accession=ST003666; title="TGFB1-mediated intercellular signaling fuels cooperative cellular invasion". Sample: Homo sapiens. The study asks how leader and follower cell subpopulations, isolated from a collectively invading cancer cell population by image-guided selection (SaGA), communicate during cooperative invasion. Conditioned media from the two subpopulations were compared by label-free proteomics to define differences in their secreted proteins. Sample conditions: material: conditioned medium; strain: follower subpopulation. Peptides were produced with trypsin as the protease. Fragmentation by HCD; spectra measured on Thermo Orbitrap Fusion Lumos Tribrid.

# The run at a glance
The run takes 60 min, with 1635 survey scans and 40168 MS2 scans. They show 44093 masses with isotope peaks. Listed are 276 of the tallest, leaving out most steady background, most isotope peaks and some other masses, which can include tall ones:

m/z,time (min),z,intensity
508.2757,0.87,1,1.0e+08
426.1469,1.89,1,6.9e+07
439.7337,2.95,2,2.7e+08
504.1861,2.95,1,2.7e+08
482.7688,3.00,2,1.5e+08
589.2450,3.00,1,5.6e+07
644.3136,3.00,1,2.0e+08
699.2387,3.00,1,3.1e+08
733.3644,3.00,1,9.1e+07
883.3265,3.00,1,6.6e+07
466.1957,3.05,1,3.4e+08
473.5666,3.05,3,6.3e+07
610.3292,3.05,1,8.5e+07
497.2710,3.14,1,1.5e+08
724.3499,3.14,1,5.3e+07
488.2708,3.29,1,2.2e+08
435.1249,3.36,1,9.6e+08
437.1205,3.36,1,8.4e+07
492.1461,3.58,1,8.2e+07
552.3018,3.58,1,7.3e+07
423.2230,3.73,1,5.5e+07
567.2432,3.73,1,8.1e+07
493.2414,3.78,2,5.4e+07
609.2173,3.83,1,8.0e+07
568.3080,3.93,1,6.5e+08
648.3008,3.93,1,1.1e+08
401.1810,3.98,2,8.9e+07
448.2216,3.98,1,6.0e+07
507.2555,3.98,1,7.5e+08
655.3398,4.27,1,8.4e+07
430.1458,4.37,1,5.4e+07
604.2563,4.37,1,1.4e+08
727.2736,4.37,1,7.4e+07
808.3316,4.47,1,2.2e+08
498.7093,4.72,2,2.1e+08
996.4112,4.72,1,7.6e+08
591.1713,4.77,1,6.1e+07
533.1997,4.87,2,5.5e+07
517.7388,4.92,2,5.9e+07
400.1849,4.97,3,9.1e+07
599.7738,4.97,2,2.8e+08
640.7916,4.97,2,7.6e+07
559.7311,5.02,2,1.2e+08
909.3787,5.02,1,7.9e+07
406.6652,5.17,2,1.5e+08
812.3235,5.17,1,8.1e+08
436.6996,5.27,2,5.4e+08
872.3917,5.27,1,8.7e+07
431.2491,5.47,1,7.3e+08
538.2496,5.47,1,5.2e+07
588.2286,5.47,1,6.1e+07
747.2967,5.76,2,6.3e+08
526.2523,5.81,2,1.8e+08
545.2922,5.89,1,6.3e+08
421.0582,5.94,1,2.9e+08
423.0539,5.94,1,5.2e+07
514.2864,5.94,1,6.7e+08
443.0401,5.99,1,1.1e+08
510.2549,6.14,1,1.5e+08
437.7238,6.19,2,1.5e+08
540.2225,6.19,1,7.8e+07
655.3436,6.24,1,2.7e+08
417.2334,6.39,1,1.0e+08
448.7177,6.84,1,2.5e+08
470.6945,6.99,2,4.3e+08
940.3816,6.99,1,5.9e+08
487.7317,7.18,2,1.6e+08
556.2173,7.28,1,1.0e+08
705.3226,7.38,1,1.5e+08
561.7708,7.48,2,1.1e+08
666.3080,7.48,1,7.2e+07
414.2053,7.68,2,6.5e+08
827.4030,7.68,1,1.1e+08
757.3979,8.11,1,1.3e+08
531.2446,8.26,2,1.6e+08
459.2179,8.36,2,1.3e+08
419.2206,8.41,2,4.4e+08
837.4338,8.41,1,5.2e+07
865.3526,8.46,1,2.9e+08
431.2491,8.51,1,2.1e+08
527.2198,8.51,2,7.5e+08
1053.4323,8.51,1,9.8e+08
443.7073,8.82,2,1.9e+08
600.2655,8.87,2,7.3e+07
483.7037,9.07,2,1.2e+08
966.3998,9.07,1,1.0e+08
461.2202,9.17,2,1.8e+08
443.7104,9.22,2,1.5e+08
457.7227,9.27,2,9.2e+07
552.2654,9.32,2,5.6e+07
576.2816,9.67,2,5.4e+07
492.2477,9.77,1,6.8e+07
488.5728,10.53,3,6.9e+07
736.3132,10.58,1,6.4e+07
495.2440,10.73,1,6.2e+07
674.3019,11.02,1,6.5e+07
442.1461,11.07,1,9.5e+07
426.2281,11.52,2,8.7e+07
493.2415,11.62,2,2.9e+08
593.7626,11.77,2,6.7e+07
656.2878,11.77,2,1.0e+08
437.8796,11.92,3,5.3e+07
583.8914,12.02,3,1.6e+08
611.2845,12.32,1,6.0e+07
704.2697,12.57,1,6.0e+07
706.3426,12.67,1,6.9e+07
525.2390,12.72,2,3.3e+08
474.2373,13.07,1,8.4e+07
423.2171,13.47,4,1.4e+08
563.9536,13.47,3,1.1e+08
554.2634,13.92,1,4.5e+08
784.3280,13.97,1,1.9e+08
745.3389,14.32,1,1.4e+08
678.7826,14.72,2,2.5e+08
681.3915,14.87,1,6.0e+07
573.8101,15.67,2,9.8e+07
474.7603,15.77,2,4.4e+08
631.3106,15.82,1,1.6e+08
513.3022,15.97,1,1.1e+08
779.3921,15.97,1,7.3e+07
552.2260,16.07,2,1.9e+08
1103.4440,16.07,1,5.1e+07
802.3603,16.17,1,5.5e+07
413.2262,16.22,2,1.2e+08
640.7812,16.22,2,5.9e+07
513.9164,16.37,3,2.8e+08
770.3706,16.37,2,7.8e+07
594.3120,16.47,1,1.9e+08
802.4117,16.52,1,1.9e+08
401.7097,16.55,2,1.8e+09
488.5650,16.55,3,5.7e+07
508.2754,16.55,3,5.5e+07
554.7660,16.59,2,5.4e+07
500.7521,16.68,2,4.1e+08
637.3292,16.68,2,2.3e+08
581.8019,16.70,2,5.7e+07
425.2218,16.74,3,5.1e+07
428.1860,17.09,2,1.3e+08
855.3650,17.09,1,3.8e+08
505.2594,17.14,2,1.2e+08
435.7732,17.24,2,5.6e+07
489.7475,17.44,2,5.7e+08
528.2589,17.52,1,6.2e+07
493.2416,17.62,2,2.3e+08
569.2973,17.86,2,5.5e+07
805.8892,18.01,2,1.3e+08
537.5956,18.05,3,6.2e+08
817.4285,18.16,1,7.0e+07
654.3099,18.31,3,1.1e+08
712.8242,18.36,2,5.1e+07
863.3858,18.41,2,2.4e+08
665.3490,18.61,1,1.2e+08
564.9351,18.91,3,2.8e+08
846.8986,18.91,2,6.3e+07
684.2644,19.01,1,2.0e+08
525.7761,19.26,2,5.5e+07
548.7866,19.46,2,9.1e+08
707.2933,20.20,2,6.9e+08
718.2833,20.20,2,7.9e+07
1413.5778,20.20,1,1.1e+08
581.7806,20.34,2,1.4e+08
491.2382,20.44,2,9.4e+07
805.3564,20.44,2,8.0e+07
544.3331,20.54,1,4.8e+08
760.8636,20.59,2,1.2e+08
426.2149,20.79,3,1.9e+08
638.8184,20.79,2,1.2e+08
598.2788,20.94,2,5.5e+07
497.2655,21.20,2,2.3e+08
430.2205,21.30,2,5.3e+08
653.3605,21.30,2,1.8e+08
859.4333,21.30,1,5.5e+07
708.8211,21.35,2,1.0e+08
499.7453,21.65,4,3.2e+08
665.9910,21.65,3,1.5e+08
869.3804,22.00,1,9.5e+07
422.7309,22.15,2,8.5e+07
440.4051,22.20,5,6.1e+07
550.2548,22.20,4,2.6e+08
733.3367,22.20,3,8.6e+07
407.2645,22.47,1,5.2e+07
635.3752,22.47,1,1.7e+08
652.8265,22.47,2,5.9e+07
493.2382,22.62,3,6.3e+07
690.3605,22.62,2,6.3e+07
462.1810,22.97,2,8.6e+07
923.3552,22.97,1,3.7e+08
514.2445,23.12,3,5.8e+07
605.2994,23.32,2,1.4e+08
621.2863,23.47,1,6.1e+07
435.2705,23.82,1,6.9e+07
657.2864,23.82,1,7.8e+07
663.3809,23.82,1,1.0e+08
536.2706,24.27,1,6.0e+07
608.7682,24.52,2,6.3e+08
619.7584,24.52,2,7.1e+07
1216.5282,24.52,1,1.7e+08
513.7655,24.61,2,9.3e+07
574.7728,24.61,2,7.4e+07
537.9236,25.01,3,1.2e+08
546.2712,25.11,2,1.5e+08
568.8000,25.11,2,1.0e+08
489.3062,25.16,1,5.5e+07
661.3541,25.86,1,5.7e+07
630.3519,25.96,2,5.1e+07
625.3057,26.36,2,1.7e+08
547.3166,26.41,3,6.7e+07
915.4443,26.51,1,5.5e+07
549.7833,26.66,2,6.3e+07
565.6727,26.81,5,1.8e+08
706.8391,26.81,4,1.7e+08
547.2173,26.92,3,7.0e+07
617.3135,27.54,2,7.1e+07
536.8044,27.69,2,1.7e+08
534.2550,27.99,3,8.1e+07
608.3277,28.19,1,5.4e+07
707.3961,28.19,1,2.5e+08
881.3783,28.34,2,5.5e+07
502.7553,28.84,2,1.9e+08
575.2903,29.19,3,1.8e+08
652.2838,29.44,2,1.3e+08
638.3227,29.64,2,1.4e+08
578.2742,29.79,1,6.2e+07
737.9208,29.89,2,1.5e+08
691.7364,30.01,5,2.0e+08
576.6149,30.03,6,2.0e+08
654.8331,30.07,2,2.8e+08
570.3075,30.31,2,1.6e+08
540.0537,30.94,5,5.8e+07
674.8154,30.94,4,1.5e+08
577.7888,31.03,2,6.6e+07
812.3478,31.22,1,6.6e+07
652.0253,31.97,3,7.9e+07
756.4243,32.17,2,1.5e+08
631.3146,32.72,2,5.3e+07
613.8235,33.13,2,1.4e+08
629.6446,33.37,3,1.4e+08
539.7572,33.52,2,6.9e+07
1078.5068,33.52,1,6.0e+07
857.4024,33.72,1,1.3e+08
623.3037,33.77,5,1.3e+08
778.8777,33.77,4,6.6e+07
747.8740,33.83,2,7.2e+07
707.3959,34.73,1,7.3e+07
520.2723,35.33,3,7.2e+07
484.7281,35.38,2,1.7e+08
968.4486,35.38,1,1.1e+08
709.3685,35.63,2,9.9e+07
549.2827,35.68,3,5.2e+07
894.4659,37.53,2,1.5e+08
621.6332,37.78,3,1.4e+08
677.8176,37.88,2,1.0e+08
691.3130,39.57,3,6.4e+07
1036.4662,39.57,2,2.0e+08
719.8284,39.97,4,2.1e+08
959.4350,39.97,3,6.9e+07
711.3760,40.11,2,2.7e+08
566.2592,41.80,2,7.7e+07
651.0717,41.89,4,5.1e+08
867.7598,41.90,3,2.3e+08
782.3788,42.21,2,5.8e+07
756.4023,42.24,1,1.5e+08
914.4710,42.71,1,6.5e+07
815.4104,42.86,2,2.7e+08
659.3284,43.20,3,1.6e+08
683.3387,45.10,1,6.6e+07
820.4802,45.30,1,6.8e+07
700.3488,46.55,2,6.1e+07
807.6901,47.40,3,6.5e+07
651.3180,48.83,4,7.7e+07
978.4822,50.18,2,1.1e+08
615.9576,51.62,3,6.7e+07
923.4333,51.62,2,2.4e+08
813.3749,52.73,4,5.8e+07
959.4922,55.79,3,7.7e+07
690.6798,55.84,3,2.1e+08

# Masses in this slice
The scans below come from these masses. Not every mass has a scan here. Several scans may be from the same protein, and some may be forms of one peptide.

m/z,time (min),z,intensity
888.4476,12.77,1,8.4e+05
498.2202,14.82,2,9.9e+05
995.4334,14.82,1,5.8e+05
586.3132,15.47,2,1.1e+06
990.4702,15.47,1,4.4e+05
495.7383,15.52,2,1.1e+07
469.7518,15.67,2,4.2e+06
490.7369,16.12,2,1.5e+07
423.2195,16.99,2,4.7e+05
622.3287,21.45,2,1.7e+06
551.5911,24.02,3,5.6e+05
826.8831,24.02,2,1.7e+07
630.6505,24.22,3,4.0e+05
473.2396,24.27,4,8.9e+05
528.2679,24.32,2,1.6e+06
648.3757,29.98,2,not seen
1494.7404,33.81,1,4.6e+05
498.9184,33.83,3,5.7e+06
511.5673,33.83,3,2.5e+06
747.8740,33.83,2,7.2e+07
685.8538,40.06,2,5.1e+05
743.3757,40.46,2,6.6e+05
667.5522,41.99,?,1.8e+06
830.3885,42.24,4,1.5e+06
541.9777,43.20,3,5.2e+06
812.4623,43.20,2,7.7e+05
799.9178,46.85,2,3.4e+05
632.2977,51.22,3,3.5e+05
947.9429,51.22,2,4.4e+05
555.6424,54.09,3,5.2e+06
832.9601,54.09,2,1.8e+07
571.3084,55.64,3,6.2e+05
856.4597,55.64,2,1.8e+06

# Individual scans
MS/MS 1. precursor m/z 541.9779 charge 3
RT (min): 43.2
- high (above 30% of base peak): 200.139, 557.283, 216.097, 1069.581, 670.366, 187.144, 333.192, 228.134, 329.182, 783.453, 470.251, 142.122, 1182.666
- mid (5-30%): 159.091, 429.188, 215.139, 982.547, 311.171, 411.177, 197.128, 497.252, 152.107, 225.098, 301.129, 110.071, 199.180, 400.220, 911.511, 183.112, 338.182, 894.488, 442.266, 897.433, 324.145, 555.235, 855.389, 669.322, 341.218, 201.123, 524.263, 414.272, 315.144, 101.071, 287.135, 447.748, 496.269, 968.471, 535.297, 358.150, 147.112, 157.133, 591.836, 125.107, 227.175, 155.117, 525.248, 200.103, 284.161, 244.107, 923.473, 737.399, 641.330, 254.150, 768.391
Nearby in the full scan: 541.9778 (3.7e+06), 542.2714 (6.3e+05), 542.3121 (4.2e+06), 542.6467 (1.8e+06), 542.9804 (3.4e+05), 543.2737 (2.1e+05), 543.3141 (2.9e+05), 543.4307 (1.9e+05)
Fragment assignments: y1 +K at 147.112; y2 +W at 333.192; y3 +H at 470.251; y4 +S at 557.283; y5 +I at 670.366; y6 +L at 783.453; y7 +Q at 911.511; y8 +A at 982.547; y9 +S at 1069.581; y9++ at 535.297; y10 +L at 1182.666; y10++ at 591.836; b2 +LT at 215.139; b3 +N at 329.182; b4 +I at 442.266; y7-NH3 at 894.488; y7-NH3++ at 447.748; b2-H2O at 197.128; b3-H2O at 311.171; a2 at 187.144; a4 at 414.272; int(LS-H2O) at 183.112; int(IL-CO) at 199.180; int(AQ) at 200.103; int(NI-CO) at 200.139; int(LS) at 201.123; int(TN) at 216.097; int(SH) at 225.098; int(IL) at 227.175; int(NI) at 228.134; int(SAQ) at 287.135; int(HW) at 324.145; int(ISH) at 338.182; int(NIL) at 341.218; int(LSAQ) at 400.220; int(SHW) at 411.177; int(ISHW) at 524.263; immonium Q at 101.071; immonium H at 110.071; immonium W at 159.091
Sequence: LTNILSAQLISHWK (confident)
Source protein: Plasminogen activator inhibitor 1 (SERPINE1, P05121)

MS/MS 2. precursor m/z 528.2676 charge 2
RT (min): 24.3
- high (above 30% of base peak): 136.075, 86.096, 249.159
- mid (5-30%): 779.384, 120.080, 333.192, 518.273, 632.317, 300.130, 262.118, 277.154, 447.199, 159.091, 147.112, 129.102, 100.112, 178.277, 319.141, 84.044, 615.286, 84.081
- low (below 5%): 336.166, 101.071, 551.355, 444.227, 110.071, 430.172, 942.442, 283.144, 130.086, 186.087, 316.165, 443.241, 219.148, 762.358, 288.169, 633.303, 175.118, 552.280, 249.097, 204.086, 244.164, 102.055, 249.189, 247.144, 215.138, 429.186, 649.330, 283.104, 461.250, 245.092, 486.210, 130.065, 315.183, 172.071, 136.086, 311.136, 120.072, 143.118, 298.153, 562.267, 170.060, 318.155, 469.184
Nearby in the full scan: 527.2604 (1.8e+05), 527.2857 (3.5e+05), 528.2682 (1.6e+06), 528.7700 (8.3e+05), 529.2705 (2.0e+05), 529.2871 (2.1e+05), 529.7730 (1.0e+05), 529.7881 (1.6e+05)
Fragment assignments: y1 +K at 147.112; y2 +W at 333.192; y3 +Q at 461.250; y4 +G at 518.273; y5 +N at 632.317; y6 +F at 779.384; y7 +Y at 942.442; b2 +LY at 277.154; y1-H2O at 129.102; y1-NH3 at 130.086; y2-H2O at 315.183; y2-NH3 at 316.165; y3-H2O at 443.241; y3-NH3 at 444.227; y5-NH3 at 615.286; y6-NH3 at 762.358; a2 at 249.159; int(NG) at 172.071; int(GQ) at 186.087; int(FN) at 262.118; int(YF-CO) at 283.144; int(NGQ) at 300.130; int(YF) at 311.136; int(FNG) at 319.141; int(FNGQ) at 447.199; int(NGQW) at 486.210; immonium Q-NH3 at 84.044; immonium K-NH3 at 84.081; immonium L/I at 86.096; immonium Q at 101.071; immonium F at 120.080; immonium Y at 136.075; immonium W at 159.091
Sequence: LYFNGQWK (confident)
Source protein: Plasminogen activator inhibitor 1 (SERPINE1, P05121)

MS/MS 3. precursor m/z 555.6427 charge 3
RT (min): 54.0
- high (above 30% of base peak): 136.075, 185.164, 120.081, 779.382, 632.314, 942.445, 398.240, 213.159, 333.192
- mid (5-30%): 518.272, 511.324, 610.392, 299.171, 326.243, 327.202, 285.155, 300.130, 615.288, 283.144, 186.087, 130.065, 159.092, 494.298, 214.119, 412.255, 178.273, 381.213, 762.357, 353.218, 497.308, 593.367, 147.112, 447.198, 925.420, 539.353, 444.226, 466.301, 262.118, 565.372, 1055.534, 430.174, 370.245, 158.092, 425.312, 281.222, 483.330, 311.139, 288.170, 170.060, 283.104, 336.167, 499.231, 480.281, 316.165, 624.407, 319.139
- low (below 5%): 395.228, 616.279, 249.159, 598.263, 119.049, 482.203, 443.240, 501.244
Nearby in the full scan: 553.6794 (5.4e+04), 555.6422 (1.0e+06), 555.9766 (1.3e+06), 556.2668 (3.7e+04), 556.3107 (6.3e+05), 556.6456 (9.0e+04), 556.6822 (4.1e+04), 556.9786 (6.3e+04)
Relative to scan 2, this peptide measures about 609.39 Da heavier. The peaks in common include scan 2's y1, y2, y4, y5, y6 and y7.
Fragment assignments: y1 +K at 147.112; y2 +W at 333.192; y4 +GQ at 518.272; y5 +N at 632.314; y6 +F at 779.382; y7 +Y at 942.445; y8 +L at 1055.534; b2 +LV at 213.159; b3 +L at 326.243; b4 +V at 425.312; b5 +N at 539.353; b6 +A at 610.392; y2-NH3 at 316.165; y3-H2O at 443.240; y3-NH3 at 444.226; y4-NH3 at 501.244; y5-NH3 at 615.288; y6-NH3 at 762.357; y7-NH3 at 925.420; b6-NH3 at 593.367; a2 at 185.164; int(NA-CO) at 158.092; int(NA) at 186.087; int(VN) at 214.119; int(FN) at 262.118; int(YF-CO) at 283.144; int(VNA) at 285.155; int(NAL) at 299.171; int(NGQ) at 300.130; int(YF) at 311.139; int(FNG) at 319.139; int(LVN) at 327.202; int(LVNA) at 398.240; int(FNGQ) at 447.198; int(YFNG) at 482.203; immonium F at 120.081; immonium Y at 136.075; immonium W at 159.092
Sequence: LVLVNALYFNGQWK (confident)
Source protein: Plasminogen activator inhibitor 1 (SERPINE1, P05121)

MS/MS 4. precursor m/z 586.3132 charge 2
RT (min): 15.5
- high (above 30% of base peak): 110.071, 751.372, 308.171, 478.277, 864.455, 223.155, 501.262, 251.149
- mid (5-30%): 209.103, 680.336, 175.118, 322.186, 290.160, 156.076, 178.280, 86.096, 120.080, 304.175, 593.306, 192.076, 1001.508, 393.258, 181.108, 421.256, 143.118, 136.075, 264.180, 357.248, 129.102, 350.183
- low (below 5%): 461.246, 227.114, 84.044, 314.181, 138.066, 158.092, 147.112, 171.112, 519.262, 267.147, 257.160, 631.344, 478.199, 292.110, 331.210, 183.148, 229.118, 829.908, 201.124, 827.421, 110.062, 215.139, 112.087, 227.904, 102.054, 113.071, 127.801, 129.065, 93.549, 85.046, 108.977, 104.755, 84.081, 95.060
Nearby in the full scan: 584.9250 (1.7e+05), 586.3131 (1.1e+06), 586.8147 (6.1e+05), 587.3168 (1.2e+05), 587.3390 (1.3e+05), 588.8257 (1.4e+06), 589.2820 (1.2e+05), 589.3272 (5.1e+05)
Fragment assignments: y1 +R at 175.118; y3 +GV at 331.210; y4 +F at 478.277; y5 +D at 593.306; y6 +S at 680.336; y7 +A at 751.372; y8 +L at 864.455; y9 +H at 1001.508; y9++ at 501.262; b2 +VA at 171.112; b3 +H at 308.171; b4 +L at 421.256; y1-NH3 at 158.092; y2-NH3 at 257.160; y3-NH3 at 314.181; y4-NH3 at 461.246; b3-H2O at 290.160; a2 at 143.118; a4 at 393.258; int(AH-CO) at 181.108; int(AH) at 209.103; int(HL-CO) at 223.155; int(HL) at 251.149; int(AHL) at 322.186; immonium L/I at 86.096; immonium H at 110.071; immonium R-NH3 at 112.087; immonium F at 120.080
Sequence: VAHLASDFGVR (confident)
Source protein: Plasminogen activator inhibitor 1 (SERPINE1, P05121)

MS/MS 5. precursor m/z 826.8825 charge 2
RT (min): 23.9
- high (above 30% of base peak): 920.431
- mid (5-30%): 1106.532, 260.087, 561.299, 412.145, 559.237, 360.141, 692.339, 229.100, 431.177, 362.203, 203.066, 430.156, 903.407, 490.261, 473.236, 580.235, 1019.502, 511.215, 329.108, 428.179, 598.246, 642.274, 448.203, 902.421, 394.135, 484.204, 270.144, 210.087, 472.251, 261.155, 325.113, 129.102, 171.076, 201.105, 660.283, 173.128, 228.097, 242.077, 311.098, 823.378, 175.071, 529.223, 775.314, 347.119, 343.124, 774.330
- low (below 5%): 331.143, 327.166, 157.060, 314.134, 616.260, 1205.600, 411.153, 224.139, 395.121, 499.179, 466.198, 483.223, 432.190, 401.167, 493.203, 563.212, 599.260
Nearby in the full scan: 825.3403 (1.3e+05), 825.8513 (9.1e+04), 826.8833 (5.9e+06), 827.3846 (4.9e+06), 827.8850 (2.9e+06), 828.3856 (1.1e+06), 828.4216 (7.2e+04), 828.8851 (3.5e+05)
Fragment assignments: y2 +NK at 261.155; y3 +T at 362.203; y4 +Q at 490.261; y5 +A at 561.299; y6 +M at 692.339; y7 +M at 823.378; y8 +P at 920.431; y9 +V at 1019.502; y10 +S at 1106.532; y11 +V at 1205.600; b2 +SD at 203.066; b3 +G at 260.087; b4 +S at 347.119; y1-H2O at 129.102; y4-H2O at 472.251; y4-NH3 at 473.236; y8-H2O at 902.421; y8-NH3 at 903.407; b3-H2O at 242.077; b4-H2O at 329.108; b5-H2O at 430.156; b6-H2O at 529.223; b7-H2O at 616.260; a2 at 175.071; int(PM-CO) at 201.105; int(PM) at 229.100; int(MAQ) at 331.143; int(PMM) at 360.141; int(PMMA) at 431.177; int(MAQT) at 432.190; int(PMMAQ) at 559.237; int(PMMAQT) at 660.283
Sequence: SDGSTVSVPMMAQTNK (confident)
Source protein: Plasminogen activator inhibitor 1 (SERPINE1, P05121)

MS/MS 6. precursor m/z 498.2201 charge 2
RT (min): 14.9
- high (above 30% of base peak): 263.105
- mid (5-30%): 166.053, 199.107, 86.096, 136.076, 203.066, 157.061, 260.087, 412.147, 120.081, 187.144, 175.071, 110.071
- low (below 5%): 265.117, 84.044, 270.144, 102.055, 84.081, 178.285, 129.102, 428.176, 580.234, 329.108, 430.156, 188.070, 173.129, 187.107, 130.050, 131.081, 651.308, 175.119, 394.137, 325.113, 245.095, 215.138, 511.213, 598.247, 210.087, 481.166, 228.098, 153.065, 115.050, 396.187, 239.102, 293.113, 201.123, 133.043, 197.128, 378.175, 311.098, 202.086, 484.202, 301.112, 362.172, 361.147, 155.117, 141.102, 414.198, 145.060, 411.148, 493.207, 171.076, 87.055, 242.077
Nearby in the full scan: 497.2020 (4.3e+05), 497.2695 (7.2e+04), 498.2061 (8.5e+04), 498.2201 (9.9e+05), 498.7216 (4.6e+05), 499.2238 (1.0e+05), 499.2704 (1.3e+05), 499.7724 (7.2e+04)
Relative to scan 5, this peptide measures about 657.32 Da lighter. Recurring here: that scan's b2 and b3. Moved by the same mass: scan 5's y7 to 166.053 (y1 here), y8 to 263.105 (y2 here), y9 to 362.172 (y3 here).
Fragment assignments: y1 +M(ox) at 166.053; y2 +P at 263.105; y3 +V at 362.172; b2 +SD at 203.066; b3 +G at 260.087; y1-CH4SO at 102.055; y2-CH4SO at 199.107; y2-H2O at 245.095; b3-H2O at 242.077; b4-H2O at 329.108; b5-H2O at 430.156; a2 at 175.071; int(GS) at 145.060; int(TV-CO) at 173.129; int(VS) at 187.107; int(VP) at 197.128; int(TV) at 201.123
Sequence: SDGSTVSVPM(ox) (confident)
Source protein: Plasminogen activator inhibitor 1 (SERPINE1, P05121)

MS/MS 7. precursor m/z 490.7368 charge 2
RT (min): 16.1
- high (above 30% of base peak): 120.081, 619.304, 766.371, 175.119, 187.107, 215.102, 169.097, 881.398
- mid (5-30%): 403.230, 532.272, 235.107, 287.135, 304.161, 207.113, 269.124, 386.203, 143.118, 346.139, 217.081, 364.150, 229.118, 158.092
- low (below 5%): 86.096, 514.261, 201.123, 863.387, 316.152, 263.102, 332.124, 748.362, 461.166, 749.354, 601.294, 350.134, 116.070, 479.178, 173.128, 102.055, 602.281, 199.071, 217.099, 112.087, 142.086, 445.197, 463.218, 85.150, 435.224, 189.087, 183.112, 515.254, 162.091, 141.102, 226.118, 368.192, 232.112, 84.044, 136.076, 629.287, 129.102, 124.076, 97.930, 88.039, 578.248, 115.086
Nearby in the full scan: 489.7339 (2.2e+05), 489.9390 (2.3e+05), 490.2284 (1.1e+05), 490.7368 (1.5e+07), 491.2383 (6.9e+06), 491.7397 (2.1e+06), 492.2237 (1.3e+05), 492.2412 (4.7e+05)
Fragment assignments: y1 +R at 175.119; y2 +E at 304.161; y3 +V at 403.230; y4 +E at 532.272; y5 +S at 619.304; y6 +F at 766.371; y7 +D at 881.398; b2 +VD at 215.102; b5 +FSE at 578.248; y1-NH3 at 158.092; y2-NH3 at 287.135; y3-NH3 at 386.203; y4-H2O at 514.261; y5-H2O at 601.294; y5-NH3 at 602.281; y6-H2O at 748.362; y7-H2O at 863.387; a2 at 187.107; int(SE-CO) at 189.087; int(SE-H2O) at 199.071; int(EV-CO) at 201.123; int(FS-CO) at 207.113; int(SE) at 217.081; int(EV) at 229.118; int(FS) at 235.107; int(DF) at 263.102; int(SEV) at 316.152; int(DFS-H2O) at 332.124; int(FSE-H2O) at 346.139; int(DFS) at 350.134; int(FSE) at 364.150; int(FSEV) at 463.218; int(DFSE) at 479.178; immonium E-H2O at 84.044; immonium D at 88.039; immonium E at 102.055; immonium R-NH3 at 112.087; immonium F at 120.081
Sequence: VDFSEVER (confident)
Source protein: Plasminogen activator inhibitor 1 (SERPINE1, P05121)

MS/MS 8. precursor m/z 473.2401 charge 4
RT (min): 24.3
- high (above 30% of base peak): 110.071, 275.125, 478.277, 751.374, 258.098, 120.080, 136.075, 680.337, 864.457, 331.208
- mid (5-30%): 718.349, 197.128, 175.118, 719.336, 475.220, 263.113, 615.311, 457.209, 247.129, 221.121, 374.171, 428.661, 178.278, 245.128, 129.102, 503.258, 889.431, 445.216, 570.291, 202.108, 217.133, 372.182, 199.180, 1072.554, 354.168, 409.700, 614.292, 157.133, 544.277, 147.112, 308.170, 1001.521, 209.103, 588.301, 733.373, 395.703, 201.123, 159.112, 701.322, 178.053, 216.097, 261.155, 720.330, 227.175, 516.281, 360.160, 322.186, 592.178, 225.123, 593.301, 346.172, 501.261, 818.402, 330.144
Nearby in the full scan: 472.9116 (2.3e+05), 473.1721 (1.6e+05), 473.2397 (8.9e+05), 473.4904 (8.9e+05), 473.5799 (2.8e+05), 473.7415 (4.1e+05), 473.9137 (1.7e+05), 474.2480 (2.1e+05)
Against scan 4, this peptide measures about 718.32 Da heavier. The peaks in common include that scan's y3, y4, y5, y6, y7, y8, y9 and y9++. Moved by the same mass: that scan's b2 to 889.431 (b8 here).
Fragment assignments: y1 +R at 175.118; y3 +GV at 331.208; y4 +F at 478.277; y5 +D at 593.301; y6 +S at 680.337; y7 +A at 751.374; y8 +L at 864.457; y9 +H at 1001.521; y9++ at 501.261; y10 +A at 1072.554; b2 +HH at 275.125; b7 at 818.402; b7++ at 409.700; b8 +A at 889.431; b8++ at 445.216; b10++ +HL at 570.291; b3-H2O at 354.168; b6-H2O at 701.322; a2 at 247.129; int(AH) at 209.103; int(VAH) at 308.170; int(AHL) at 322.186; int(PPSYV) at 544.277; int(PPSYVA) at 615.311; immonium H at 110.071; immonium F at 120.080; immonium Y at 136.075
Sequence: HHPPSYVAHLASDFGVR (confident)
Source protein: Plasminogen activator inhibitor 1 (SERPINE1, P05121)

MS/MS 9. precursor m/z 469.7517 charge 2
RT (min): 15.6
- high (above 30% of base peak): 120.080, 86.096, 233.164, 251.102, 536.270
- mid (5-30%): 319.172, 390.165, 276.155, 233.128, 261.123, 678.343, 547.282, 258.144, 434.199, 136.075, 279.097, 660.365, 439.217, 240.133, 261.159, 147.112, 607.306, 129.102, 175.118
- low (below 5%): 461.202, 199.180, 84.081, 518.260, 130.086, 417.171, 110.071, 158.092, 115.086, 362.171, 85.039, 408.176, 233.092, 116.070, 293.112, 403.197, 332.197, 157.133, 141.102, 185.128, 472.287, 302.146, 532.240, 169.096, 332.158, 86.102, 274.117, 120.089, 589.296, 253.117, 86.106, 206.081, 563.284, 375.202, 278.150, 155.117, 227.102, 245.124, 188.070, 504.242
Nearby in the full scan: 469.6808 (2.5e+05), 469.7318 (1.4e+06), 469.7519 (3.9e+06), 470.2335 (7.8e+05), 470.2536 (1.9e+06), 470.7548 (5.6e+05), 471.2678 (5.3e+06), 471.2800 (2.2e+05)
Fragment assignments: y1 +K at 147.112; y2 +E at 276.155; y3 +Y at 439.217; y4 +P at 536.270; y5 +A at 607.306; y6 +A at 678.343; b2 +FI at 261.159; b3 +A at 332.197; y1-H2O at 129.102; y1-NH3 at 130.086; y2-H2O at 258.144; y4-H2O at 518.260; y5-H2O at 589.296; a2 at 233.164; int(AP-CO) at 141.102; int(IA-CO) at 157.133; int(AP) at 169.096; int(IA) at 185.128; int(PY-CO) at 233.128; int(AAP) at 240.133; int(PY) at 261.123; int(YE) at 293.112; int(APY) at 332.158; int(PYE) at 390.165; int(AAPY) at 403.197; int(APYE) at 461.202; immonium K-NH3 at 84.081; immonium L/I at 86.096; immonium F at 120.080; immonium Y at 136.075
Sequence: FIAAPYEK (confident)
Source protein: Plasminogen activator inhibitor 1 (SERPINE1, P05121)

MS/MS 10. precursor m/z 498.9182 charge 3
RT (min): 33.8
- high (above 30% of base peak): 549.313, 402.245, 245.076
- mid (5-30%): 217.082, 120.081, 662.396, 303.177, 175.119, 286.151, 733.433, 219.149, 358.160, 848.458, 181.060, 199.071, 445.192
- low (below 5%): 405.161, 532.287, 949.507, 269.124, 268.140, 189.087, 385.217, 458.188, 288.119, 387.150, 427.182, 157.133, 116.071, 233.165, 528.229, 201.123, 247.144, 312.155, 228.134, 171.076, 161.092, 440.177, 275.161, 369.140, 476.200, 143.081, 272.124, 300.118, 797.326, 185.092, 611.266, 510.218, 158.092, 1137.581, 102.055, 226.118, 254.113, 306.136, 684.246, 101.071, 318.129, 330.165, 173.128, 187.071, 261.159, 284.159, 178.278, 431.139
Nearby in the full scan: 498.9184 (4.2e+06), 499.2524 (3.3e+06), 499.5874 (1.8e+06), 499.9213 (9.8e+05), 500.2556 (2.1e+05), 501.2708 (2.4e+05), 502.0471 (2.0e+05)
Fragment assignments: y1 +R at 175.119; y2 +Q at 303.177; y3 +V at 402.245; y4 +F at 549.313; y4++ at 275.161; y5 +I at 662.396; y6 +A at 733.433; y7 +D at 848.458; y8 +T at 949.507; y10 +ST at 1137.581; b2 +DE at 245.076; b3 +I at 358.160; b4 +S at 445.192; y1-NH3 at 158.092; y2-NH3 at 286.151; y3-NH3 at 385.217; y4-NH3 at 532.287; b4-H2O at 427.182; b5-H2O at 528.229; a2 at 217.082; a3 at 330.165; int(ST-CO) at 161.092; int(ST-H2O) at 171.076; int(IS-CO) at 173.128; int(DA) at 187.071; int(ST) at 189.087; int(IS) at 201.123; int(FV-CO) at 219.149; int(VQ) at 228.134; int(IF-CO) at 233.165; int(FV) at 247.144; int(IF) at 261.159; int(TDA) at 288.119; int(TTD-H2O) at 300.118; int(TTD) at 318.129; int(STTD) at 405.161; immonium Q at 101.071; immonium E at 102.055; immonium F at 120.081
Sequence: DEISTTDAIFVQR (confident)
Source protein: Plasminogen activator inhibitor 1 (SERPINE1, P05121)

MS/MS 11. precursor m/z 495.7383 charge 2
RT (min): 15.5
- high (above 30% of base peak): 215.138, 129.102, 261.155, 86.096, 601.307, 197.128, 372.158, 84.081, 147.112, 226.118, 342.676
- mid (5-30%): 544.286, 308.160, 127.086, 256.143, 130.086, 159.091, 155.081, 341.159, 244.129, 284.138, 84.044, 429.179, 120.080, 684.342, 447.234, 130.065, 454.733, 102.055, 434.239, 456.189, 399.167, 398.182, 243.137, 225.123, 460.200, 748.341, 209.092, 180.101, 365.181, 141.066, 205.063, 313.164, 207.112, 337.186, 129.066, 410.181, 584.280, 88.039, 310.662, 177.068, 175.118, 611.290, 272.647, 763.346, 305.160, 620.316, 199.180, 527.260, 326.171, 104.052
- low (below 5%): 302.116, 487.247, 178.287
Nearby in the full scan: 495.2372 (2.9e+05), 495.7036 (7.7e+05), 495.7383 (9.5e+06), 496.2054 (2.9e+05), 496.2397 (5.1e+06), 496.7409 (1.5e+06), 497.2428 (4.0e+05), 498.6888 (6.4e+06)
Fragment assignments: y1 +K at 147.112; y2 +N at 261.155; y3 +W at 447.234; y4 +P at 544.286; y4++ at 272.647; y5 +G at 601.307; y6 +M(ox) at 748.341; y1-H2O at 129.102; y1-NH3 at 130.086; y2-NH3 at 244.129; y4-NH3 at 527.260; y5-NH3 at 584.280; y6-CH4SO at 684.342; b2-H2O at 225.123; b3-CH4SO at 326.171; b3-H2O at 372.158; b4-H2O at 429.179; a1 at 102.055; a2 at 215.138; int(GP-CO) at 127.086; int(GP) at 155.081; int(M(ox)G-CO) at 177.068; int(M(ox)G) at 205.063; int(PW-CO) at 256.143; int(PW) at 284.138; int(M(ox)GP) at 302.116; int(GPW) at 341.159; int(PWN) at 398.182; immonium E-H2O at 84.044; immonium K-NH3 at 84.081; immonium L/I at 86.096; immonium M at 104.052; immonium W at 159.091
Sequence: ELM(ox)GPWNK (confident)
Source protein: Plasminogen activator inhibitor 1 (SERPINE1, P05121)

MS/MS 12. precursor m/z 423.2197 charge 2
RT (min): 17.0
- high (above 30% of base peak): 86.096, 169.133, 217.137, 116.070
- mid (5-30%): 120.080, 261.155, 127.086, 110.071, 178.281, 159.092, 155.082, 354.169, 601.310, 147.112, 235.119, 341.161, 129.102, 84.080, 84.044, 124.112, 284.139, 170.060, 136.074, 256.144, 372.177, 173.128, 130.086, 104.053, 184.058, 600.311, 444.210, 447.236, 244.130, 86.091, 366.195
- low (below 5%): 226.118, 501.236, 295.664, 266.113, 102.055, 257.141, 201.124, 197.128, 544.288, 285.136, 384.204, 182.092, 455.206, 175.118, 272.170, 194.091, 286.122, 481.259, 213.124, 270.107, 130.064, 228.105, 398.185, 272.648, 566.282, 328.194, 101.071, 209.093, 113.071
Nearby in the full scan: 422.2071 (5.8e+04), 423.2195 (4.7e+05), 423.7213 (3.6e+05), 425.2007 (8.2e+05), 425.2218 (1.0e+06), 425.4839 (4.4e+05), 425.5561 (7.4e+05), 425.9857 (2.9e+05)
Relative to scan 11, the neutral mass is about 145.04 Da lighter. Shared peaks include scan 11's y1, y2, y3, y4, y4++ and y5.
Fragment assignments: y1 +K at 147.112; y2 +N at 261.155; y3 +W at 447.236; y4 +P at 544.288; y4++ at 272.648; y5 +G at 601.310; y1-H2O at 129.102; y1-NH3 at 130.086; y2-NH3 at 244.130; b3-H2O at 284.139; a2 at 217.137; int(MGP) at 286.122; int(GPW) at 341.161; int(PWN) at 398.185; int(GPWN) at 455.206; immonium K-NH3 at 84.080; immonium L/I at 86.096; immonium M at 104.053; immonium W at 159.092
Sequence: LMGPWNK (likely)
Source protein: Plasminogen activator inhibitor 1 (SERPINE1, P05121), if the peptide is right

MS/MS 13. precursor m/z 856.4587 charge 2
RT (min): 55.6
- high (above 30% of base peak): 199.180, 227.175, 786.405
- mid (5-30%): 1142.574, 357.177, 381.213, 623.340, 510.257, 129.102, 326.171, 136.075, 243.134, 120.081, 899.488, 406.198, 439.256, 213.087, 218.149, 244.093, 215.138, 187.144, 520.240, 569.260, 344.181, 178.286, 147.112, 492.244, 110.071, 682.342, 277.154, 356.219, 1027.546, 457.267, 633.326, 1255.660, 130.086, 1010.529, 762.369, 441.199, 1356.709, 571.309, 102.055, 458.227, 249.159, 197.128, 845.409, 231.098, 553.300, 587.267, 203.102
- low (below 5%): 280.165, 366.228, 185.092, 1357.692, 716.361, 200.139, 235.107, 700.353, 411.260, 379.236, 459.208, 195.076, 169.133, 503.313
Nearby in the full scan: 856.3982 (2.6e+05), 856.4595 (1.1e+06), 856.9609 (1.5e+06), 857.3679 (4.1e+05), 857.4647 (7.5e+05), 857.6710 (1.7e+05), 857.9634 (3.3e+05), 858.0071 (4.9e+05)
Fragment assignments: y1 +K at 147.112; y2 +A at 218.149; y3 +Y at 381.213; y4 +E at 510.257; y5 +L at 623.340; y6 +Y at 786.405; y7 +L at 899.488; y8 +Q at 1027.546; y9 +D at 1142.574; y10 +I at 1255.660; y11 +T at 1356.709; b2 +LL at 227.175; b3 +E at 356.219; b4 +T at 457.267; y1-H2O at 129.102; y1-NH3 at 130.086; y2-H2O at 200.139; y4-H2O at 492.244; y8-NH3 at 1010.529; b4-H2O at 439.256; a2 at 199.180; int(TI-CO) at 187.144; int(TI-H2O) at 197.128; int(ET-CO) at 203.102; int(ET-H2O) at 213.087; int(TI) at 215.138; int(ET) at 231.098; int(YA) at 235.107; int(LE) at 243.134; int(DQ) at 244.093; int(LY-CO) at 249.159; int(LY) at 277.154; int(LET-H2O) at 326.171; int(LET) at 344.181; int(IDQ) at 357.177; int(YLE) at 406.198; int(TIDQ) at 458.227; int(ETID) at 459.208; int(DQLY) at 520.240; int(YLEY) at 569.260; immonium E at 102.055; immonium Y at 136.075
Sequence: LLETIDQLYLEYAK (confident)
Source protein: Alpha-actinin-1 (ACTN1, P12814)

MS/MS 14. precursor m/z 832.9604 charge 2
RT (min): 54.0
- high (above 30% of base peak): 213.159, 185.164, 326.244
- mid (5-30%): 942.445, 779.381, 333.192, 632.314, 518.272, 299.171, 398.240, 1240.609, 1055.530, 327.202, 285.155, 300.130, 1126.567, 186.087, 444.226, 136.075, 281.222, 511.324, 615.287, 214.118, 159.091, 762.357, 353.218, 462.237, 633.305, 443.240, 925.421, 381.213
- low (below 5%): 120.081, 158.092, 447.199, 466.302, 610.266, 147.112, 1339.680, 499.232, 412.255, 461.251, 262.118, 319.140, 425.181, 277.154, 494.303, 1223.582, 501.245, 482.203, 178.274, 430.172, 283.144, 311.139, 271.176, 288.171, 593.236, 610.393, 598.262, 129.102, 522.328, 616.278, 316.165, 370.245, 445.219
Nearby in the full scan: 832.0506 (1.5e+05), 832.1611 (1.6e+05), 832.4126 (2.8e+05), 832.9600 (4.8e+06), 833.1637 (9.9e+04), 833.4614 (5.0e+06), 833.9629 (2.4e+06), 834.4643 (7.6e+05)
Same neutral mass as scan 3, at another charge and at about the same time. The peaks in common include that scan's b6, y1, y2, y4, y5, y6, y7 and y8.
Fragment assignments: y1 +K at 147.112; y2 +W at 333.192; y3 +Q at 461.251; y4 +G at 518.272; y5 +N at 632.314; y6 +F at 779.381; y7 +Y at 942.445; y8 +L at 1055.530; y9 +A at 1126.567; y10 +N at 1240.609; y11 +V at 1339.680; b2 +LV at 213.159; b3 +L at 326.244; b6 +VNA at 610.393; y1-H2O at 129.102; y2-NH3 at 316.165; y3-H2O at 443.240; y3-NH3 at 444.226; y4-NH3 at 501.245; y5-NH3 at 615.287; y6-NH3 at 762.357; y7-NH3 at 925.421; y10-NH3 at 1223.582; b5-NH3 at 522.328; a2 at 185.164; int(NA-CO) at 158.092; int(NA) at 186.087; int(VN) at 214.118; int(FN) at 262.118; int(LY) at 277.154; int(YF-CO) at 283.144; int(VNA) at 285.155; int(NAL) at 299.171; int(NGQ) at 300.130; int(YF) at 311.139; int(FNG) at 319.140; int(LVN) at 327.202; int(LVNA) at 398.240; int(YFN) at 425.181; int(FNGQ) at 447.199; int(NALY) at 462.237; int(YFNG) at 482.203; immonium F at 120.081; immonium Y at 136.075; immonium W at 159.091
Sequence: LVLVNALYFNGQWK (confident)
Source protein: Plasminogen activator inhibitor 1 (SERPINE1, P05121)

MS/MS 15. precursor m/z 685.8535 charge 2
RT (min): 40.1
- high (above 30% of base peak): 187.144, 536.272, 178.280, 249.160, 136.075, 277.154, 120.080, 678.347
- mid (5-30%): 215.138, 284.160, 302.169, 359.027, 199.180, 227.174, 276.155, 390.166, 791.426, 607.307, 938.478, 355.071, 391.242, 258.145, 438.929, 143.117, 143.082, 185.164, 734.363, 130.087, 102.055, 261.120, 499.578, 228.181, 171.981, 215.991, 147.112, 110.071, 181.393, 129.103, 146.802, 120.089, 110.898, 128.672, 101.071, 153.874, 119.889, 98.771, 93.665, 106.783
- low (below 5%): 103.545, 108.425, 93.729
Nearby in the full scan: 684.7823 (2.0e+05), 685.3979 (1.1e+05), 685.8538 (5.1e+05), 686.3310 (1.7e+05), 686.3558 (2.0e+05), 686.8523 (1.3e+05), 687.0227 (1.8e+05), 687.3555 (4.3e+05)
Against scan 9, the neutral mass is about 432.20 Da heavier. The peaks in common include scan 9's y1, y2, y4, y5 and y6.
Fragment assignments: y1 +K at 147.112; y2 +E at 276.155; y4 +PY at 536.272; y5 +A at 607.307; y6 +A at 678.347; y7 +I at 791.426; b2 +TL at 215.138; b3 +S at 302.169; y1-H2O at 129.103; y1-NH3 at 130.087; y2-H2O at 258.145; b3-H2O at 284.160; a2 at 187.144; int(AA) at 143.082; int(PYE) at 390.166; immonium E at 102.055; immonium F at 120.080; immonium Y at 136.075
Sequence: TLSMFIAAPYEK (confident)
Source protein: Plasminogen activator inhibitor 1 (SERPINE1, P05121)

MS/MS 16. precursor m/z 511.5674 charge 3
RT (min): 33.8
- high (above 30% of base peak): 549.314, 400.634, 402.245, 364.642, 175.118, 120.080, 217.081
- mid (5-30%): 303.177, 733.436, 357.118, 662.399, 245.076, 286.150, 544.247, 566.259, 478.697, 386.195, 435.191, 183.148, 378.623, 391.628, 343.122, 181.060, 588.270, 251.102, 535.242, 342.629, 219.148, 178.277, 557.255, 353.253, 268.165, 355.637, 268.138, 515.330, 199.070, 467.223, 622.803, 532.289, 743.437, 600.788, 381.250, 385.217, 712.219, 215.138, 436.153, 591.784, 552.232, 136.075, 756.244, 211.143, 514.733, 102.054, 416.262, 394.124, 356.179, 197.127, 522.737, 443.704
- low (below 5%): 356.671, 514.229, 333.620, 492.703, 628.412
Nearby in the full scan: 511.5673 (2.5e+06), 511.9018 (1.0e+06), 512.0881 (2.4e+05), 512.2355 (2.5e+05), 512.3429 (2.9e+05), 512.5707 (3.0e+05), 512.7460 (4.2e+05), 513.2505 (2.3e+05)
Compared with scan 10, the neutral mass is about 37.95 Da heavier. The peaks in common include that scan's b2, y1, y2, y3, y4, y5 and y6.
Fragment assignments: y1 +R at 175.118; y2 +Q at 303.177; y3 +V at 402.245; y4 +F at 549.314; y5 +I at 662.399; y6 +A at 733.436; y7++ +D(ca) at 443.704; y10++ +STT at 588.270; b2 +DE at 245.076; y2-NH3 at 286.150; y3-NH3 at 385.217; y4-NH3 at 532.289; y7-NH3++ at 435.191; a2 at 217.081; immonium E at 102.054; immonium F at 120.080
Sequence: DEISTTDAIFVQR with a calcium ion in place of two protons (+37.947 Da); the site is not settled (probable)
Source protein: Plasminogen activator inhibitor 1 (SERPINE1, P05121)

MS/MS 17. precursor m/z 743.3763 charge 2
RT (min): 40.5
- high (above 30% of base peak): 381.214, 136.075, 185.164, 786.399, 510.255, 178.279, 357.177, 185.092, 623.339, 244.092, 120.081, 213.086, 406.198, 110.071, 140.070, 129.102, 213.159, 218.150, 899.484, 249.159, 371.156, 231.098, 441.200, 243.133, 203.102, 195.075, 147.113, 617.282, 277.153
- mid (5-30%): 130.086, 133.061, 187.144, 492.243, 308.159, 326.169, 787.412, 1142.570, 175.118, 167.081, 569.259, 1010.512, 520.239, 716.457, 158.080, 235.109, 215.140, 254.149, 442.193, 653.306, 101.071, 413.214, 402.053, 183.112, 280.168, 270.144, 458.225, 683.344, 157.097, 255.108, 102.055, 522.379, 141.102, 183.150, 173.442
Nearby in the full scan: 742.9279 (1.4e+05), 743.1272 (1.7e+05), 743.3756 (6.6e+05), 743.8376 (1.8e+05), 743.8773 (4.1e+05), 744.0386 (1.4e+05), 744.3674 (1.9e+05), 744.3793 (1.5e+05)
Relative to scan 13, the neutral mass is about 226.16 Da lighter. Recurring here: that scan's y1, y2, y3, y4, y5, y6, y7 and y9. Moved by the same mass: scan 13's b4 to 231.098 (b2 here).
Fragment assignments: y1 +K at 147.113; y2 +A at 218.150; y3 +Y at 381.214; y4 +E at 510.255; y5 +L at 623.339; y6 +Y at 786.399; y7 +L at 899.484; y9 +DQ at 1142.570; b2 +ET at 231.098; y1-H2O at 129.102; y1-NH3 at 130.086; y4-H2O at 492.243; y8-NH3 at 1010.512; b2-H2O at 213.086; b3-H2O at 326.169; b4-H2O at 441.200; b5-H2O at 569.259; a1 at 102.055; a2 at 203.102; int(IDQ) at 357.177; int(YLE) at 406.198; int(TIDQ) at 458.225; int(DQLY) at 520.239; immonium Q at 101.071; immonium Y at 136.075
Sequence: ETIDQLYLEYAK (confident)
Source protein: Alpha-actinin-1 (ACTN1, P12814)

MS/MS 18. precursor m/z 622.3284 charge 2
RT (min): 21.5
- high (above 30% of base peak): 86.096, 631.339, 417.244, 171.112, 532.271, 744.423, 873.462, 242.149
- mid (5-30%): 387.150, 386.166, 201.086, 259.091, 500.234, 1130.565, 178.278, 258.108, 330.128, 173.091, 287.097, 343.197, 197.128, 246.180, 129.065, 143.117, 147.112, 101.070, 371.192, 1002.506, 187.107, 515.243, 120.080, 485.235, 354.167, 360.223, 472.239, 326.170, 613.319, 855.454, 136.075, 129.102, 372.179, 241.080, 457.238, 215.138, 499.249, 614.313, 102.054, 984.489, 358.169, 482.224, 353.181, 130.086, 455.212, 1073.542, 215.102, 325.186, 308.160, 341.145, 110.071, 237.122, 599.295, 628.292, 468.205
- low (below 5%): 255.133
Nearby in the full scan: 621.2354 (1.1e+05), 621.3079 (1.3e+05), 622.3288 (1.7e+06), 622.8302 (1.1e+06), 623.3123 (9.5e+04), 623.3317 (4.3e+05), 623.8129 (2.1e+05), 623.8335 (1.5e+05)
Fragment assignments: y1 +K at 147.112; y2 +V at 246.180; y3 +N at 360.223; y4 +G at 417.244; y5 +D at 532.271; y6 +V at 631.339; y7 +I at 744.423; y8 +E at 873.462; y9 +E at 1002.506; y10 +A at 1073.542; y11 +G at 1130.565; b2 +IG at 171.112; b3 +A at 242.149; b4 +E at 371.192; b5 +E at 500.234; b6 +I at 613.319; y1-H2O at 129.102; y1-NH3 at 130.086; y3-NH3 at 343.197; y5-NH3 at 515.243; y6-NH3 at 614.313; y8-H2O at 855.454; y9-H2O at 984.489; b4-H2O at 353.181; b5-H2O at 482.224; a2 at 143.117; a5 at 472.239; int(GA-CO) at 101.070; int(GA) at 129.065; int(AE-CO) at 173.091; int(VD-CO) at 187.107; int(AE) at 201.086; int(VD) at 215.102; int(EE-H2O) at 241.080; int(GAE) at 258.108; int(EE) at 259.091; int(DGN) at 287.097; int(AEE) at 330.128; int(VDGN) at 386.166; int(GAEE) at 387.150; immonium L/I at 86.096; immonium E at 102.054
Sequence: IGAEEIVDGNVK (confident)
Source protein: Alpha-actinin-1 (ACTN1, P12814) (or a close relative)

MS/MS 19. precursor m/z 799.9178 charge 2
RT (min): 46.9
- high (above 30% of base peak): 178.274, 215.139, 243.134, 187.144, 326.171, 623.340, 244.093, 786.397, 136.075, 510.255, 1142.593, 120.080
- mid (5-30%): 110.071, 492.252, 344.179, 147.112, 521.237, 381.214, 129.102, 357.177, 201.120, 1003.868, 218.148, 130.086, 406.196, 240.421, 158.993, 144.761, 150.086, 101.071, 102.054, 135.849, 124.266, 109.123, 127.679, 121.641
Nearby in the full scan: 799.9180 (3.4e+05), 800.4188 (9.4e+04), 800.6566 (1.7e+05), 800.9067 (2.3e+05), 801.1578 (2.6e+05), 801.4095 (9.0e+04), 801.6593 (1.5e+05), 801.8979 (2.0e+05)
Compared with scan 13, this peptide measures about 113.08 Da lighter. Shared peaks include that scan's y1, y2, y3, y4, y5, y6 and y9. Moved by the same mass: scan 13's b3 to 243.134 (b2 here), b4 to 344.179 (b3 here).
Fragment assignments: y1 +K at 147.112; y2 +A at 218.148; y3 +Y at 381.214; y4 +E at 510.255; y5 +L at 623.340; y6 +Y at 786.397; y9 +DQL at 1142.593; b2 +LE at 243.134; b3 +T at 344.179; y1-H2O at 129.102; y1-NH3 at 130.086; y2-NH3 at 201.120; y4-H2O at 492.252; b3-H2O at 326.171; a2 at 215.139; int(DQ) at 244.093; int(IDQ) at 357.177; int(YLE) at 406.196; immonium Q at 101.071; immonium E at 102.054; immonium Y at 136.075
Sequence: LETIDQLYLEYAK (confident)
Source protein: Alpha-actinin-1 (ACTN1, P12814)

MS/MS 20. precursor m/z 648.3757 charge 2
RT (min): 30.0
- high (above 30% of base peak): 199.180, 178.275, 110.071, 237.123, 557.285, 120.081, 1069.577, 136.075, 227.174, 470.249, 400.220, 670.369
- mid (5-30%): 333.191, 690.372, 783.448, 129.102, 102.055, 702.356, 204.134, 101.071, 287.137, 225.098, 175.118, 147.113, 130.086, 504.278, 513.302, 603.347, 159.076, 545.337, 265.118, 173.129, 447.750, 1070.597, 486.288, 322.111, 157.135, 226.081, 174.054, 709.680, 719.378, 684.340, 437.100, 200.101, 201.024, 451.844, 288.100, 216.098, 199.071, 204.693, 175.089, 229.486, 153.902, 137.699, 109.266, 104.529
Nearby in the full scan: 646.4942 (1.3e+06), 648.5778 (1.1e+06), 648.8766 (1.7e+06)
Against scan 1, the neutral mass is about 328.18 Da lighter. The peaks in common include that scan's y1, y2, y3, y4, y5, y6 and y9.
Fragment assignments: y1 +K at 147.113; y2 +W at 333.191; y3 +H at 470.249; y4 +S at 557.285; y5 +I at 670.369; y6 +L at 783.448; y9 +SAQ at 1069.577; b2 +IL at 227.174; b5 +SAQ at 513.302; y1-H2O at 129.102; y1-NH3 at 130.086; a2 at 199.180; int(LSAQ) at 400.220; immonium Q at 101.071; immonium H at 110.071
Sequence: ILSAQLISHWK (confident)
Source protein: Plasminogen activator inhibitor 1 (SERPINE1, P05121)

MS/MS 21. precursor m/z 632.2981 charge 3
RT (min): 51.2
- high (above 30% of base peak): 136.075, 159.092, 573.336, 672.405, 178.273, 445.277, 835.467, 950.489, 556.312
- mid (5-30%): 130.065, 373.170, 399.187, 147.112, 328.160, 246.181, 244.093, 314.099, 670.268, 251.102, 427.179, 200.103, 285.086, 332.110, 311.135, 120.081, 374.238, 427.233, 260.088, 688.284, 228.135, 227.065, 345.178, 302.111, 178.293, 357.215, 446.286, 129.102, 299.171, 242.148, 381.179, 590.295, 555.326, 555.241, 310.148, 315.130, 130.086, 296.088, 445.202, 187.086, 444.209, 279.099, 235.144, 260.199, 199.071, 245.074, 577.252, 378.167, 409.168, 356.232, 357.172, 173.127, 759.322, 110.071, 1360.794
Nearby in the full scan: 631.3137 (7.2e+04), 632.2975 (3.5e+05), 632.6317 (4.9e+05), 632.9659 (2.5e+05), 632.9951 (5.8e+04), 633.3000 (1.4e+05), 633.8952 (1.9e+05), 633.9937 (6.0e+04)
Fragment assignments: y1 +K at 147.112; y2 +V at 246.181; y3 +Q at 374.238; y4 +A at 445.277; y5 +Q at 573.336; y6 +V at 672.405; y7 +Y at 835.467; y8 +D at 950.489; b2 +ED at 245.074; b3 +S at 332.110; b6 +LQD at 688.284; b7 +A at 759.322; y1-H2O at 129.102; y1-NH3 at 130.086; y3-H2O at 356.232; y3-NH3 at 357.215; y5-NH3 at 556.312; b2-H2O at 227.065; b3-H2O at 314.099; b4-H2O at 427.179; b5-H2O at 555.241; b6-H2O at 670.268; int(QA) at 200.103; int(VQ) at 228.135; int(LQ) at 242.148; int(QD) at 244.093; int(DY-CO) at 251.102; int(DY) at 279.099; int(VQA) at 299.171; int(WD) at 302.111; int(QDA) at 315.130; int(QAQ) at 328.160; int(DYV) at 378.167; int(VQAQ) at 427.233; int(DSLQ) at 444.209; immonium Y at 136.075; immonium W at 159.092
Sequence: EDSLQDAWDYVQAQVK (confident)
Source protein: CD82 antigen (CD82, P27701)

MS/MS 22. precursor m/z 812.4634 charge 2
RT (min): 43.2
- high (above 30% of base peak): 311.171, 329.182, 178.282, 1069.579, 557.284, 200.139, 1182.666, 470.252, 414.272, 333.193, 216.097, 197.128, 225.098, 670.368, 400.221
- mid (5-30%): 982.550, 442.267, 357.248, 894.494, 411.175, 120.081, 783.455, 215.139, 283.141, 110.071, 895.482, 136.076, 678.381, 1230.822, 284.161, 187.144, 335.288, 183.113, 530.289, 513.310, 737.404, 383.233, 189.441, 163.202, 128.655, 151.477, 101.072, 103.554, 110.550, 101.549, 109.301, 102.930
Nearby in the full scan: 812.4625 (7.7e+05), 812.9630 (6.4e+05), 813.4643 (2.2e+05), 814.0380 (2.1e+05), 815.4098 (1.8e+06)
Same neutral mass as scan 1, at another charge and at about the same time. Recurring here: scan 1's y2, y3, y4, y5, y6, y8, y9 and y10.
Fragment assignments: y2 +WK at 333.193; y3 +H at 470.252; y4 +S at 557.284; y5 +I at 670.368; y6 +L at 783.455; y8 +AQ at 982.550; y9 +S at 1069.579; y10 +L at 1182.666; b2 +LT at 215.139; b3 +N at 329.182; b4 +I at 442.267; b2-H2O at 197.128; b3-H2O at 311.171; a2 at 187.144; a4 at 414.272; int(TN) at 216.097; int(SH) at 225.098; int(LSAQ) at 400.221; int(SHW) at 411.175; immonium Q at 101.072; immonium H at 110.071
Sequence: LTNILSAQLISHWK (confident)
Source protein: Plasminogen activator inhibitor 1 (SERPINE1, P05121)

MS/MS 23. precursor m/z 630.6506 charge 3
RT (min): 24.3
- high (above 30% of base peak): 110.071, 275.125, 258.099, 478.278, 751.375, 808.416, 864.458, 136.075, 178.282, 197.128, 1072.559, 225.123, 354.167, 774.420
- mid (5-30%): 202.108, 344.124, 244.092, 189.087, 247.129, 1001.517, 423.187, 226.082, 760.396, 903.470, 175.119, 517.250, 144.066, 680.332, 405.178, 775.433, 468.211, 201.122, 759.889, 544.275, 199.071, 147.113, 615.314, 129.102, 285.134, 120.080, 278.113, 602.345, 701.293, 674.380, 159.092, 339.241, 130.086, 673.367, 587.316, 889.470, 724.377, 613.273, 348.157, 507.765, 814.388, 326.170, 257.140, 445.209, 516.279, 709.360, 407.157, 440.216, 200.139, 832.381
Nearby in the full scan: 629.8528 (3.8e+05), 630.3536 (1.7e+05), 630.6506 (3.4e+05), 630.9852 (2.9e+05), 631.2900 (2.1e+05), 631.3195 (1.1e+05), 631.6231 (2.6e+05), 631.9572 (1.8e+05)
The same neutral mass as scan 8, in a different charge state and at about the same time. Shared peaks include scan 8's b2, y1, y4, y6, y7, y8, y9 and y10.
Fragment assignments: y1 +R at 175.119; y4 +FGV at 478.278; y6 +SD at 680.332; y7 +A at 751.375; y8 +L at 864.458; y9 +H at 1001.517; y10 +A at 1072.559; y14++ at 759.889; y15++ +P at 808.416; b2 +HH at 275.125; b3-H2O at 354.167; a2 at 247.129; int(PSY) at 348.157; int(SDFG) at 407.157; int(PPSY) at 445.209; int(PPSYV) at 544.275; int(PPSYVA) at 615.314; immonium H at 110.071; immonium F at 120.080; immonium Y at 136.075; y14++ M+1 at 760.396
Sequence: HHPPSYVAHLASDFGVR (confident)
Source protein: Plasminogen activator inhibitor 1 (SERPINE1, P05121)

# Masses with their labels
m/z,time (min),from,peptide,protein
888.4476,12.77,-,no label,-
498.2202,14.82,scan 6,SDGSTVSVPM(ox),SERPINE1
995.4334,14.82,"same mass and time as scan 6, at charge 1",SDGSTVSVPM(ox),SERPINE1
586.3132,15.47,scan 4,VAHLASDFGVR,SERPINE1
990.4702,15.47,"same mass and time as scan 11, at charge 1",ELM(ox)GPWNK,SERPINE1
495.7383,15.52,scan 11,ELM(ox)GPWNK,SERPINE1
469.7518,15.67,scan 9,FIAAPYEK,SERPINE1
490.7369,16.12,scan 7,VDFSEVER,SERPINE1
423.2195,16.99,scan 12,LMGPWNK (uncertain),"SERPINE1, if the peptide is right"
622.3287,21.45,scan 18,IGAEEIVDGNVK,ACTN1 (or a close relative)
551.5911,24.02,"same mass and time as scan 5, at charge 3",SDGSTVSVPMMAQTNK,SERPINE1
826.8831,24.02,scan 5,SDGSTVSVPMMAQTNK,SERPINE1
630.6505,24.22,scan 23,HHPPSYVAHLASDFGVR,SERPINE1
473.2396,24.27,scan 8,HHPPSYVAHLASDFGVR,SERPINE1
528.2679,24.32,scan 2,LYFNGQWK,SERPINE1
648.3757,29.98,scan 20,ILSAQLISHWK,SERPINE1
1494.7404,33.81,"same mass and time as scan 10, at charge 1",DEISTTDAIFVQR,SERPINE1
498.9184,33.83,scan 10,DEISTTDAIFVQR,SERPINE1
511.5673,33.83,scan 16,DEISTTDAIFVQR with a calcium ion in place of two protons (+37.947 Da) (unlocalised),SERPINE1
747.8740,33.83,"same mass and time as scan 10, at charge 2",DEISTTDAIFVQR,SERPINE1
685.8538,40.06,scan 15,TLSMFIAAPYEK,SERPINE1
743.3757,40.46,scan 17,ETIDQLYLEYAK,ACTN1
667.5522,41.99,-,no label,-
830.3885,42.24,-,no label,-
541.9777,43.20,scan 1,LTNILSAQLISHWK,SERPINE1
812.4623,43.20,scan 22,LTNILSAQLISHWK,SERPINE1
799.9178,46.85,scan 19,LETIDQLYLEYAK,ACTN1
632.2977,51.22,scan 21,EDSLQDAWDYVQAQVK,CD82
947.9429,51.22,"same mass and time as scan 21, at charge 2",EDSLQDAWDYVQAQVK,CD82
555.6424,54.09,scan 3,LVLVNALYFNGQWK,SERPINE1
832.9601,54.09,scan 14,LVLVNALYFNGQWK,SERPINE1
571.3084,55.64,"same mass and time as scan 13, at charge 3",LLETIDQLYLEYAK,ACTN1
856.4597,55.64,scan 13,LLETIDQLYLEYAK,ACTN1

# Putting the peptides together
- Scans 1, 2, 3, 4, 5, 6, 7, 8, 9, 10, 11, 14, 15, 16, 20, 22 and 23: 13 peptides of Plasminogen activator inhibitor 1 (SERPINE1, P05121). These scans cover residues 25-41, 104-124, 147-154, 186-199, 215-230, 255-266 and 273-286 of its 402 residues. Scan 12 may belong here too.
- Scans 13, 17, 18 and 19: 4 peptides of Alpha-actinin-1 (ACTN1, P12814). These scans cover residues 110-121 and 503-516 of its 892 residues. 1 of the peptides could also come from a close relative.